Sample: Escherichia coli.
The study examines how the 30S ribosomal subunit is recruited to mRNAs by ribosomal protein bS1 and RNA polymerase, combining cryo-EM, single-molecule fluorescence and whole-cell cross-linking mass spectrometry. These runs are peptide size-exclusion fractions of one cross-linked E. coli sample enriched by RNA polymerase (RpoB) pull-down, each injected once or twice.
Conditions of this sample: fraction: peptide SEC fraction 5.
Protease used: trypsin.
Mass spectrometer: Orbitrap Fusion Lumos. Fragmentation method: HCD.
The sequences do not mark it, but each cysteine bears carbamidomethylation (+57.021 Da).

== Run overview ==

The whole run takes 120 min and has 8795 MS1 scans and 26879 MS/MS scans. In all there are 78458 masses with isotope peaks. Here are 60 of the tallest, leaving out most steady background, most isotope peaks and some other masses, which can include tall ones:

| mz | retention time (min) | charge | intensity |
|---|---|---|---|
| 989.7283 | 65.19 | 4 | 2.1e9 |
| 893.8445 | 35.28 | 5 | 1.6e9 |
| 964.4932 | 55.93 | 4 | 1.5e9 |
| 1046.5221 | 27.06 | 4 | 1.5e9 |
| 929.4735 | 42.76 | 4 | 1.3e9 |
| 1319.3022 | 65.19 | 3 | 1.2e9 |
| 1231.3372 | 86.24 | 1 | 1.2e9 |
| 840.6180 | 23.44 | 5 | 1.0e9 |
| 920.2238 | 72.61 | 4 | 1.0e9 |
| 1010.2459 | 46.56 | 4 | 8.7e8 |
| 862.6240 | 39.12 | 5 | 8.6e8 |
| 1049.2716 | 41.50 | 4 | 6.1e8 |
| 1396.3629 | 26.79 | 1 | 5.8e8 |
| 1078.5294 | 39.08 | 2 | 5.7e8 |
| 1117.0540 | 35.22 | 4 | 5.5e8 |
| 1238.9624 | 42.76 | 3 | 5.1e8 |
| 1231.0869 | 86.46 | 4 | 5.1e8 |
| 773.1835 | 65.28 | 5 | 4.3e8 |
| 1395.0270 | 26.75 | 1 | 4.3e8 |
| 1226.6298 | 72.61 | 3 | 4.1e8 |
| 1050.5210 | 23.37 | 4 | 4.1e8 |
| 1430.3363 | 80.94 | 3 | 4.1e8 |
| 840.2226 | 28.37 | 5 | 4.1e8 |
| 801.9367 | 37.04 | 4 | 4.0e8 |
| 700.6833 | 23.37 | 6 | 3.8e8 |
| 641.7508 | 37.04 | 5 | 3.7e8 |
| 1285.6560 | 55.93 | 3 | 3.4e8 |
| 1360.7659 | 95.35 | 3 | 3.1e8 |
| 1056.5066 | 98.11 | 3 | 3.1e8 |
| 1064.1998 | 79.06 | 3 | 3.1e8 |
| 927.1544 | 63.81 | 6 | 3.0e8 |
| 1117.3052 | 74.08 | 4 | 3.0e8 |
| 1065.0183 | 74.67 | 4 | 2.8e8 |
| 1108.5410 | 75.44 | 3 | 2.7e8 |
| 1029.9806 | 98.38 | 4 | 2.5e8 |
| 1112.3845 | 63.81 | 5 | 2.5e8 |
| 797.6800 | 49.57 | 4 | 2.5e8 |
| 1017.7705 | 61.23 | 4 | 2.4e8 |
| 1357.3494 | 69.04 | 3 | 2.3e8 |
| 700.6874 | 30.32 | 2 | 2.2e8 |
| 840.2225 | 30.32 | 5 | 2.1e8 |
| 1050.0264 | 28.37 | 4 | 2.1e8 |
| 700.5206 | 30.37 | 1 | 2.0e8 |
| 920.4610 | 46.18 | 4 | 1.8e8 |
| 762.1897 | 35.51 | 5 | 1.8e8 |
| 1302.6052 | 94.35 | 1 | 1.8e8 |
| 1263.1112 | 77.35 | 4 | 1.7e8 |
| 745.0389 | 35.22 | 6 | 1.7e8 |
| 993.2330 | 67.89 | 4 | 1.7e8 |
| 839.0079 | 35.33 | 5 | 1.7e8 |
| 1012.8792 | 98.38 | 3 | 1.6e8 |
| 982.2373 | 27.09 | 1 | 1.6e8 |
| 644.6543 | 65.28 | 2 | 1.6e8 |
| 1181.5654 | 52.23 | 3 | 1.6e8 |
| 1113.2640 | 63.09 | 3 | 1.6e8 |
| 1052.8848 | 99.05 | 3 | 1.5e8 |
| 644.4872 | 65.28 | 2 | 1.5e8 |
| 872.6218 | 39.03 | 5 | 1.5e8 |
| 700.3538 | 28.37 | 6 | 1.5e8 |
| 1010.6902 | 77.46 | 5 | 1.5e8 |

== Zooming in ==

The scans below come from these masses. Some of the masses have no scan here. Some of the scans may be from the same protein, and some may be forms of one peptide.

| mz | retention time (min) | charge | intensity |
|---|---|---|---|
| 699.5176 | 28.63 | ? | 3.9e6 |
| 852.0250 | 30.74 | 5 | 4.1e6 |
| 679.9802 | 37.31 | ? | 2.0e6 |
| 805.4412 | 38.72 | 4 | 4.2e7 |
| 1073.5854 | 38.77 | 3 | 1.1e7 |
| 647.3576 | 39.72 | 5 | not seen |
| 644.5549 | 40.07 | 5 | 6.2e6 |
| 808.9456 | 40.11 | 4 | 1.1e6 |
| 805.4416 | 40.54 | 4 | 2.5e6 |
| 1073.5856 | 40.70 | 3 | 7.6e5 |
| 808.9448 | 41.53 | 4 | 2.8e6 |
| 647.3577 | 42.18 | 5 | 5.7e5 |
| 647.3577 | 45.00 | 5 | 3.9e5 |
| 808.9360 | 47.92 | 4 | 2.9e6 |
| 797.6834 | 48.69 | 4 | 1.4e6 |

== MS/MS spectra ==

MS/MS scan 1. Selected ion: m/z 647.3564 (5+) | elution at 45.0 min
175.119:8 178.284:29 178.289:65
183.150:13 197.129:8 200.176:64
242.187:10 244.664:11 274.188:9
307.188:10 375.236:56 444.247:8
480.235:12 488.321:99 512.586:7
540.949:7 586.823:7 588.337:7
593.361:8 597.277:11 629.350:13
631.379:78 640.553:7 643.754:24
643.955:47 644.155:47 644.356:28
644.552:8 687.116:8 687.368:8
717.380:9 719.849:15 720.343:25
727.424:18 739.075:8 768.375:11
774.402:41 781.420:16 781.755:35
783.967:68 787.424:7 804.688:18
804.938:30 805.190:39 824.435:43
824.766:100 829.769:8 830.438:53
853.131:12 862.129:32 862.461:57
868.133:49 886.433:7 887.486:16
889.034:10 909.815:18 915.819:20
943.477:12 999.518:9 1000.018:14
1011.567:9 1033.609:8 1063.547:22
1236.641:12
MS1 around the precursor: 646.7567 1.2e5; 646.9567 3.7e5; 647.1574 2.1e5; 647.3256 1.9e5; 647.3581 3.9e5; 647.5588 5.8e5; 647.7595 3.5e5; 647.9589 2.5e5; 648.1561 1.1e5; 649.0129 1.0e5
Sequence: QPEVKEEKPEFDPILLR[+14.0157]PVDDLE[+14.0157]LTVR, probability 15% or QPEVKEEKPEFDPILLRPVD[+14.0157]DLE[+14.0157]LTVR, probability 10% or QPEVKEEKPEFDPILLRPVDD[+14.0157]LE[+14.0157]LTVR, probability 10%
Same sequence; the site is what is uncertain.
From: DNA-directed RNA polymerase subunit alpha (rpoA, P0A7Z6), if the peptide is right
Fragment annotation, assuming the first: y(1) at 175.119 | PV internal at 197.129 | y(4) 2+ at 244.664 | y(2) at 274.188 | y(5)-H2O 2+ at 307.188 | y(3) at 375.236 | y(4) at 488.321 | y(5) at 631.379 | precursor-H2O 5+ at 643.754 | precursor-NH3 5+ at 643.955 | precursor-NH3 5+ 13C at 644.155 | precursor-NH3 5+ 13C2 at 644.356 | precursor-NH3 5+ 13C3 at 644.552 | b(12)-H2O 2+ at 719.849 | b(12)-NH3 2+ at 720.343 | y(12) 2+ at 727.424 | b(13)-H2O 2+ at 768.375 | y(13) 2+ at 783.967 | b(21) 3+ at 830.438 | b(22) 3+ at 868.133 | y(15) 2+ at 889.034 | b(23) 3+ at 915.819 | y(17)-NH3 2+ at 1011.567 | b(21)-NH3 2+ at 1236.641

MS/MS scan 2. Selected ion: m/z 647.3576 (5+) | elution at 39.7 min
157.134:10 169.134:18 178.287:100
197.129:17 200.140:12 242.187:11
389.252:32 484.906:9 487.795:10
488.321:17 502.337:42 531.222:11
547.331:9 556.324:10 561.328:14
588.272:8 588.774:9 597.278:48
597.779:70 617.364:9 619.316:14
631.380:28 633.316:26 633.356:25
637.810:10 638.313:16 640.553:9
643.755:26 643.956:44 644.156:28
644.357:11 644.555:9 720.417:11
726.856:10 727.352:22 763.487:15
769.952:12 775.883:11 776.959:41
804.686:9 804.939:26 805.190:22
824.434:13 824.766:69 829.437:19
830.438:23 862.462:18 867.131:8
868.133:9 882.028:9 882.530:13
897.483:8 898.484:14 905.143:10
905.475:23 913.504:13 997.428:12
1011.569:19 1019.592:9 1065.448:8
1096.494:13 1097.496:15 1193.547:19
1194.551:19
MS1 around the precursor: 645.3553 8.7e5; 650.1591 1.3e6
Sequence: unknown

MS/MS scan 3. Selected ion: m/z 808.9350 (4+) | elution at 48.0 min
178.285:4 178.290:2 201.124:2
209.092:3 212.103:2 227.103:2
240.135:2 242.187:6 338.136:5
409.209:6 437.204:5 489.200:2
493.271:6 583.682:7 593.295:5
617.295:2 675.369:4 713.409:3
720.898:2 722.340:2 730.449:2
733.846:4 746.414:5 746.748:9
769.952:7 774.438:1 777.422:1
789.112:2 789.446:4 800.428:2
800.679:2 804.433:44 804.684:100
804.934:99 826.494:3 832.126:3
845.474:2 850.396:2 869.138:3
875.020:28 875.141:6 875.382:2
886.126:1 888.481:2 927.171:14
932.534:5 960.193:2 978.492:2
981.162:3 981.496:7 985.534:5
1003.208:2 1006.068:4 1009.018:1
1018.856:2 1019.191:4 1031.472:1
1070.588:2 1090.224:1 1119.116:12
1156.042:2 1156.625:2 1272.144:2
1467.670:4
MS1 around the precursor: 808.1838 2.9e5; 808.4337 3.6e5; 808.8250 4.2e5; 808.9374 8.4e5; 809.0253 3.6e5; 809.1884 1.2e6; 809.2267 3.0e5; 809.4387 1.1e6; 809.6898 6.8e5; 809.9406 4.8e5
Sequence: QPEVK[+27.9949]EEKPEFDPILLRPVDDLELTVR, probability 90%
From: DNA-directed RNA polymerase subunit alpha (rpoA, P0A7Z6)
Fragment annotation: TV internal at 201.124 | b(2)-NH3 at 209.092 | PE internal at 227.103 | b(3)-NH3 at 338.136 | b(4)-NH3 at 437.204 | PEFD internal at 489.200 | y(15) 3+ at 583.682 | b(5)-NH3 at 593.295 | y(12) 2+ at 713.409 | b(6)-NH3 at 722.340 | y(6) at 730.449 | b(12)-H2O 2+ at 733.846 | y(19) 3+ at 746.414 | y(19) 3+ 13C at 746.748 | y(13) 2+ at 769.952 | y(20) 3+ at 789.112 | y(20) 3+ 13C at 789.446 | precursor-H2O 4+ at 804.433 | precursor-NH3 4+ at 804.684 | precursor-NH3 4+ 13C at 804.934 | y(14) 2+ at 826.494 | y(21) 3+ at 832.126 | y(7) at 845.474 | b(7)-H2O at 850.396 | y(15) 2+ at 875.020 | y(22) 3+ at 875.141 | y(23) 3+ at 927.171 | y(16) 2+ at 932.534 | y(24) 3+ at 960.193 | b(8)-H2O at 978.492 | y(25) 3+ at 1003.208 | y(17) 2+ at 1006.068 | y(18) 2+ at 1070.588 | y(19) 2+ at 1119.116 | y(10) at 1156.625 | b(12)-NH3 at 1467.670

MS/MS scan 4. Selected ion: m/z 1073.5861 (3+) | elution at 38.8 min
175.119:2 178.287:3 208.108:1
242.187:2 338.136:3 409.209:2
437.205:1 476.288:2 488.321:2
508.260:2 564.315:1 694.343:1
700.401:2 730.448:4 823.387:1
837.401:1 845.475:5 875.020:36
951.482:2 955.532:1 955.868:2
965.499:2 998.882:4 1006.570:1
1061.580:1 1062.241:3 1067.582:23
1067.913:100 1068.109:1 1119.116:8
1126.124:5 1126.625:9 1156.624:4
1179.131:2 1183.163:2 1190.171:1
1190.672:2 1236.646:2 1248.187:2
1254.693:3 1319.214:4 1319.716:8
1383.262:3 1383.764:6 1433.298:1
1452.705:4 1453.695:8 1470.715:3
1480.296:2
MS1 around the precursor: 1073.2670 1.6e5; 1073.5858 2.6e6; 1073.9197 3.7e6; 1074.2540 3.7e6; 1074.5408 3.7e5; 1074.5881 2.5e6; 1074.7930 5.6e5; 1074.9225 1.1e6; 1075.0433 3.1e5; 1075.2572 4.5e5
Sequence: QPEVKEE[+14.0157]KPEFDPILLRPVDDLELTVR, probability 15% or QPEVKEEKPE[+14.0157]FDPILLRPVDDLELTVR, probability 15% or QPEVKEEKPEFD[+14.0157]PILLRPVDDLELTVR, probability 5%
Same sequence; the site is what is uncertain.
From: DNA-directed RNA polymerase subunit alpha (rpoA, P0A7Z6), if the peptide is right
Fragment annotation, assuming the first: y(1) at 175.119 | b(2)-H2O at 208.108 | b(3)-NH3 at 338.136 | b(4)-NH3 at 437.205 | y(4) at 488.321 | b(5)-H2O at 564.315 | b(6)-NH3 at 694.343 | y(6) at 730.448 | b(7)-NH3 at 837.401 | y(7) at 845.475 | y(15) 2+ at 875.020 | y(24) 3+ at 955.532 | y(24) 3+ 13C at 955.868 | b(8)-NH3 at 965.499 | precursor-H2O 3+ at 1067.582 | precursor-NH3 3+ at 1067.913 | y(19) 2+ at 1119.116 | y(10) at 1156.624 | b(20)-NH3 2+ at 1179.131 | y(20) 2+ at 1183.163 | b(21)-NH3 2+ at 1236.646 | y(21) 2+ at 1254.693 | y(22) 2+ at 1319.214 | y(22) 2+ 13C at 1319.716 | y(23) 2+ at 1383.262 | y(23) 2+ 13C at 1383.764 | b(12)-H2O at 1452.705 | b(12)-NH3 at 1453.695 | b(12) at 1470.715

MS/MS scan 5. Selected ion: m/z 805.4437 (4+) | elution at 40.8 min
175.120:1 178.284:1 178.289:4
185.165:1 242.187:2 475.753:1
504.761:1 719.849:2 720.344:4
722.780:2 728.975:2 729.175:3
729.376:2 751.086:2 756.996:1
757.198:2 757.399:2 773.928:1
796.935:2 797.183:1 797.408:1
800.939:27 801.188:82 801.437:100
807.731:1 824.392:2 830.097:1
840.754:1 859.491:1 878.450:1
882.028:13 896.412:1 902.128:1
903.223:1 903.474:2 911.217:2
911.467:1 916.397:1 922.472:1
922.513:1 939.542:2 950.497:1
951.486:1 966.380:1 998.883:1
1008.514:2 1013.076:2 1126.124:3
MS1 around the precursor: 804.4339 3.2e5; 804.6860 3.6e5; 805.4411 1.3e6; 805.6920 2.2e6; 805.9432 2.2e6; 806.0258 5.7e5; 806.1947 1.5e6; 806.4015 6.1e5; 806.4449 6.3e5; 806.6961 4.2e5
Sequence: no peptide assigned

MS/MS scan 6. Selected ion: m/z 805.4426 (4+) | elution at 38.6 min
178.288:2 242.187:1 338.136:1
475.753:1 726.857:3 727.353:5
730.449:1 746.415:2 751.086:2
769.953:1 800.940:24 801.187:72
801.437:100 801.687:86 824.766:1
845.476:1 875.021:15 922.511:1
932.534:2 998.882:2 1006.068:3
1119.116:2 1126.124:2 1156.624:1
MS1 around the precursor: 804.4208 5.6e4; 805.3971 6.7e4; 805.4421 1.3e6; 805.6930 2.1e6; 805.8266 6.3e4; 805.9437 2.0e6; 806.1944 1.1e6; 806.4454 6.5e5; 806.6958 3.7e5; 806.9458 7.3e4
Sequence: QPEVKE[+14.0157]EKPEFDPILLRPVDDLELTVR, probability 10% or QPEVKEE[+14.0157]KPEFDPILLRPVDDLELTVR, probability 10% or QPEVKEEKPE[+14.0157]FDPILLRPVDDLELTVR, probability 10%
Same sequence; the site is what is uncertain.
From: DNA-directed RNA polymerase subunit alpha (rpoA, P0A7Z6), if the peptide is right
Fragment annotation, assuming the first: b(3)-NH3 at 338.136 | b(12)-H2O 2+ at 726.857 | b(12)-NH3 2+ at 727.353 | y(6) at 730.449 | y(19) 3+ at 746.415 | y(13) 2+ at 769.953 | precursor-H2O 4+ at 800.940 | precursor-NH3 4+ at 801.187 | precursor-NH3 4+ 13C at 801.437 | precursor-NH3 4+ 13C2 at 801.687 | y(7) at 845.476 | y(15) 2+ at 875.021 | y(23) 3+ at 922.511 | y(16) 2+ at 932.534 | y(17) 2+ at 1006.068 | y(19) 2+ at 1119.116 | y(10) at 1156.624

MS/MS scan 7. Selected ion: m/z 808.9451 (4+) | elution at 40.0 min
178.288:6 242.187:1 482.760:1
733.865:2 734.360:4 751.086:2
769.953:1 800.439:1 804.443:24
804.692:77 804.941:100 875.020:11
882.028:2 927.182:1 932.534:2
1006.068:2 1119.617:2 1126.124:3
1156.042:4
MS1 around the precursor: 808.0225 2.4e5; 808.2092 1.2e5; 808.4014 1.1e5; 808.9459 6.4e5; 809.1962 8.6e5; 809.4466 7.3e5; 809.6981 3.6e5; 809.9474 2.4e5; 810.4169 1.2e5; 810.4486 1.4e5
Sequence: QPE[+14.0157]VKEEKPE[+14.0157]FDPILLRPVDDLELTVR, probability 10% or QPEVKE[+14.0157]EKPE[+14.0157]FDPILLRPVDDLELTVR, probability 10% or QPEVKEE[+14.0157]KPE[+14.0157]FDPILLRPVDDLELTVR, probability 10%
Same sequence; the site is what is uncertain.
From: DNA-directed RNA polymerase subunit alpha (rpoA, P0A7Z6), if the peptide is right
Fragment annotation, assuming the first: b(8)-H2O 2+ at 482.760 | b(12)-H2O 2+ at 733.865 | b(12)-NH3 2+ at 734.360 | y(19) 3+ at 751.086 | y(13) 2+ at 769.953 | precursor-H2O 4+ at 804.443 | precursor-NH3 4+ at 804.692 | precursor-NH3 4+ 13C at 804.941 | y(15) 2+ at 875.020 | y(16) 2+ at 932.534 | y(17) 2+ at 1006.068 | y(19) 2+ at 1126.124

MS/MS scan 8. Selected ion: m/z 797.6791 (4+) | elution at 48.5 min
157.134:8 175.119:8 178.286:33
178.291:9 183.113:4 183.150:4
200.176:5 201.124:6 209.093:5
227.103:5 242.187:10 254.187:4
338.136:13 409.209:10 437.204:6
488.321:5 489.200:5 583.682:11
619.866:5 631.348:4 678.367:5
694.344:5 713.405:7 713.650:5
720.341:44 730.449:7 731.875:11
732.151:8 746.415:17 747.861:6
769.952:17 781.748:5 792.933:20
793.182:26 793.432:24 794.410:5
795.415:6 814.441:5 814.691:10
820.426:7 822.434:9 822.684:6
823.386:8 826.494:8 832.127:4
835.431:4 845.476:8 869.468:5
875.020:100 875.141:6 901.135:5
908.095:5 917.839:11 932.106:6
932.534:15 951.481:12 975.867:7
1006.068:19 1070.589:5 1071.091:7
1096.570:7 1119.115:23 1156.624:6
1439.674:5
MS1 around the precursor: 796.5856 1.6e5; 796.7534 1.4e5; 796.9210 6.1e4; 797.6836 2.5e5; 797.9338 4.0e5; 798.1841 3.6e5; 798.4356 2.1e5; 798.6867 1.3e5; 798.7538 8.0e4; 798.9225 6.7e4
Compared with scan 3, the neutral mass is about 45.02 Da lighter. Shared peaks include that scan's y(15) 3+, y(16) 2+, y(17) 2+, y(18) 2+, y(19) 2+, y(19) 3+, y(21) 3+ and y(22) 3+.
Sequence: [-17.0265]-QPEVKEEKPEFDPILLRPVDDLELTVR, probability 99%
From: DNA-directed RNA polymerase subunit alpha (rpoA, P0A7Z6)
Fragment annotation: y(1) at 175.119 | TV-H2O internal at 183.113 | TV internal at 201.124 | b(2) at 209.093 | PE internal at 227.103 | b(3) at 338.136 | a(4) at 409.209 | b(4) at 437.204 | y(4) at 488.321 | PEFD internal at 489.200 | y(15) 3+ at 583.682 | b(6) at 694.344 | y(12) 2+ at 713.405 | b(12) 2+ at 720.341 | y(6) at 730.449 | y(19) 3+ at 746.415 | y(13) 2+ at 769.952 | b(20) 3+ at 781.748 | precursor-H2O 4+ at 793.182 | precursor-H2O 4+ 13C at 793.432 | b(7) at 823.386 | y(14) 2+ at 826.494 | y(21) 3+ at 832.127 | y(7) at 845.476 | y(15) 2+ at 875.020 | y(22) 3+ at 875.141 | y(23) 3+ at 917.839 | y(16) 2+ at 932.534 | b(8) at 951.481 | y(17) 2+ at 1006.068 | y(18) 2+ at 1070.589 | y(18) 2+ 13C at 1071.091 | y(19) 2+ at 1119.115 | y(10) at 1156.624 | b(12) at 1439.674

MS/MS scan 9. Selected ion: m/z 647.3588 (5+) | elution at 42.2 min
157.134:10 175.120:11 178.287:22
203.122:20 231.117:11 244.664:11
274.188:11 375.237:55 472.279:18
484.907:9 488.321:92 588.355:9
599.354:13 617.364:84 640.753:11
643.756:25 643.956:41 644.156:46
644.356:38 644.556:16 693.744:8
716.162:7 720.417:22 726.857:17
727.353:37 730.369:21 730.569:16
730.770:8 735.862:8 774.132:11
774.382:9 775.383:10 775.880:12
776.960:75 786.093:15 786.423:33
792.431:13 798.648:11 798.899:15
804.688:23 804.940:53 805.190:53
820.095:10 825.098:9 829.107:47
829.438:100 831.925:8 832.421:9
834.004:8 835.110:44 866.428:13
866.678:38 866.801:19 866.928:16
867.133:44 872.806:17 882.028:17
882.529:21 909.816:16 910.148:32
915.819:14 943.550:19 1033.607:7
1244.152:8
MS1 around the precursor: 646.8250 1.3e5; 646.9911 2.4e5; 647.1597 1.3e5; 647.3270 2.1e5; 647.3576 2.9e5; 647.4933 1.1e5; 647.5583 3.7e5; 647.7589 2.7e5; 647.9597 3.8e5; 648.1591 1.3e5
Sequence: unassigned

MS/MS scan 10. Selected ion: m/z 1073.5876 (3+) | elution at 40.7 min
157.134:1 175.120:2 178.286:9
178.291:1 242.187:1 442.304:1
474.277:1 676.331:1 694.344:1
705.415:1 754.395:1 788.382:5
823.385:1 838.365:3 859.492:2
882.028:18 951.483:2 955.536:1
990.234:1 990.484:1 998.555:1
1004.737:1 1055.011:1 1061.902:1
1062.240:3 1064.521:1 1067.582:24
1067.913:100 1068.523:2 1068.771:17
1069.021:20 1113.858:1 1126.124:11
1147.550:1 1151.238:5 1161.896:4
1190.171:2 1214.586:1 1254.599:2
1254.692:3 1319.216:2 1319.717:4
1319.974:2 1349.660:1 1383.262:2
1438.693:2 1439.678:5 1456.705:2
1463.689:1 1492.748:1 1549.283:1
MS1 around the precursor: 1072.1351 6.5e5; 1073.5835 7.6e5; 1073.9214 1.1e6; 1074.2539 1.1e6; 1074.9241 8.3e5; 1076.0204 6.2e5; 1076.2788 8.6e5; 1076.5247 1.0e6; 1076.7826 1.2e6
Sequence: unidentified

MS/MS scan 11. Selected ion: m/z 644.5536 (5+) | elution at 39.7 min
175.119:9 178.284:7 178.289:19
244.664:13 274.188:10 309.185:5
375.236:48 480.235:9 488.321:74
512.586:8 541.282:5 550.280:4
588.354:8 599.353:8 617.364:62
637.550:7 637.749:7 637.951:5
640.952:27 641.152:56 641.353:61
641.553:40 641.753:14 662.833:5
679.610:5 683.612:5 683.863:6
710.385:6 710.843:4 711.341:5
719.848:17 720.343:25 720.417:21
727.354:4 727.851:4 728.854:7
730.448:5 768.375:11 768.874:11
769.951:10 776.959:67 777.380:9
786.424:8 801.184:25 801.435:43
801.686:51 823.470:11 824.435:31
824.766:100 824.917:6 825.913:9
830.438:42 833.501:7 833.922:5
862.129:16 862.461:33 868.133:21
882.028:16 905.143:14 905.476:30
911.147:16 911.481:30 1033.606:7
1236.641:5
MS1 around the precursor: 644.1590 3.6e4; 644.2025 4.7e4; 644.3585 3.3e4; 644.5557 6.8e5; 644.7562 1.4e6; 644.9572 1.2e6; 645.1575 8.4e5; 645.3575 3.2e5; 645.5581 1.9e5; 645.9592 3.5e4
Sequence: QPEVKEEKPEFDPILLR[+14.0157]PVDDLELTVR, probability 15% or QPEVKEEKPEFDPILLRPVD[+14.0157]DLELTVR, probability 10% or QPEVKEEKPEFDPILLRPVDD[+14.0157]LELTVR, probability 10%
Same sequence; the site is what is uncertain.
From: DNA-directed RNA polymerase subunit alpha (rpoA, P0A7Z6), if the peptide is right
Fragment annotation, assuming the first: y(1) at 175.119 | y(4) 2+ at 244.664 | y(2) at 274.188 | y(5) 2+ at 309.185 | y(3) at 375.236 | y(4) at 488.321 | y(15) 3+ at 588.354 | y(5)-H2O at 599.353 | y(5) at 617.364 | precursor-H2O 5+ at 640.952 | precursor-NH3 5+ at 641.152 | precursor-NH3 5+ 13C at 641.353 | precursor-NH3 5+ 13C2 at 641.553 | precursor-NH3 5+ 13C3 at 641.753 | b(11)-NH3 2+ at 662.833 | b(12)-H2O 2+ at 719.848 | b(12)-NH3 2+ at 720.343 | y(12) 2+ at 720.417 | b(12) 2+ at 728.854 | y(6) at 730.448 | b(13)-H2O 2+ at 768.375 | b(13)-NH3 2+ at 768.874 | y(13) 2+ at 776.959 | b(13) 2+ at 777.380 | b(14)-H2O 2+ at 824.917 | b(21) 3+ at 830.438 | y(14) 2+ at 833.501 | b(14) 2+ at 833.922 | b(22) 3+ at 868.133 | y(15) 2+ at 882.028 | b(23) 3+ at 911.147 | b(23) 3+ 13C at 911.481 | b(21)-NH3 2+ at 1236.641

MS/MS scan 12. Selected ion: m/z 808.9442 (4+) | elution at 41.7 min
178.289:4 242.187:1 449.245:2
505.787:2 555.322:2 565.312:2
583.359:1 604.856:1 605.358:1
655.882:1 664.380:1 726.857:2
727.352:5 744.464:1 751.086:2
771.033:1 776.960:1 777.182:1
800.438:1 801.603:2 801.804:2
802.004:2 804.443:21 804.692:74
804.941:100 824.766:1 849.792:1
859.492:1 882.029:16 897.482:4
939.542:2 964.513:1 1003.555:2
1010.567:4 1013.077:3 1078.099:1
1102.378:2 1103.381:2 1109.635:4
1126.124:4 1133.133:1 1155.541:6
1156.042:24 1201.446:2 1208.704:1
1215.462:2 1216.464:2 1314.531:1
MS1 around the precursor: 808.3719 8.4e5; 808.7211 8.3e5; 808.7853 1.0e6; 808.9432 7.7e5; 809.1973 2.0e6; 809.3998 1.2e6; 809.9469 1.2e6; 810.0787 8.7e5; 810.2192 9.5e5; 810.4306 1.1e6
Sequence: QPE[+14.0157]VKEEKPEFDPILLRPVDDLE[+14.0157]LTVR, probability 10% or QPEVKE[+14.0157]EKPEFDPILLRPVDDLE[+14.0157]LTVR, probability 10% or QPEVKEE[+14.0157]KPEFDPILLRPVDDLE[+14.0157]LTVR, probability 10%
Same sequence; the site is what is uncertain.
From: DNA-directed RNA polymerase subunit alpha (rpoA, P0A7Z6), if the peptide is right
Fragment annotation, assuming the first: b(12)-H2O 2+ at 726.857 | b(12)-NH3 2+ at 727.352 | y(6) at 744.464 | y(19) 3+ at 751.086 | y(13) 2+ at 776.960 | precursor-H2O 4+ at 804.443 | precursor-NH3 4+ at 804.692 | precursor-NH3 4+ 13C at 804.941 | y(7) at 859.492 | y(15) 2+ at 882.029 | b(15) 2+ at 897.482 | y(16) 2+ at 939.542 | b(8)-H2O at 964.513 | y(17) 2+ at 1013.077 | y(19) 2+ at 1126.124

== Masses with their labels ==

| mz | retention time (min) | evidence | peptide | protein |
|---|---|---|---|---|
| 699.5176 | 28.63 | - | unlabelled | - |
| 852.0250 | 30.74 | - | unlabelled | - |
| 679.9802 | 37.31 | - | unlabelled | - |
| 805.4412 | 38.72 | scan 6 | QPEVKE[+14.0157]EKPEFDPILLRPVDDLELTVR (only a guess) | rpoA, if the peptide is right |
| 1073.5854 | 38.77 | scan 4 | QPEVKEE[+14.0157]KPEFDPILLRPVDDLELTVR (only a guess) | rpoA, if the peptide is right |
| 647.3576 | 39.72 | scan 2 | unlabelled | - |
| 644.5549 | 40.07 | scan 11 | QPEVKEEKPEFDPILLR[+14.0157]PVDDLELTVR (only a guess) | rpoA, if the peptide is right |
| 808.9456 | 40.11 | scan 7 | QPE[+14.0157]VKEEKPE[+14.0157]FDPILLRPVDDLELTVR (only a guess) | rpoA, if the peptide is right |
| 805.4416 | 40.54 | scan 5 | unlabelled | - |
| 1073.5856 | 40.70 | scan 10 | unlabelled | - |
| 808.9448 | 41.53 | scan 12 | QPE[+14.0157]VKEEKPEFDPILLRPVDDLE[+14.0157]LTVR (only a guess) | rpoA, if the peptide is right |
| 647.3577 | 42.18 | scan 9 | unlabelled | - |
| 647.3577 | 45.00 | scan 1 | QPEVKEEKPEFDPILLR[+14.0157]PVDDLE[+14.0157]LTVR (only a guess) | rpoA, if the peptide is right |
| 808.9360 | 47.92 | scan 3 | QPEVK[+27.9949]EEKPEFDPILLRPVDDLELTVR | rpoA |
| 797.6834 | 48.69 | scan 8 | [-17.0265]-QPEVKEEKPEFDPILLRPVDDLELTVR | rpoA |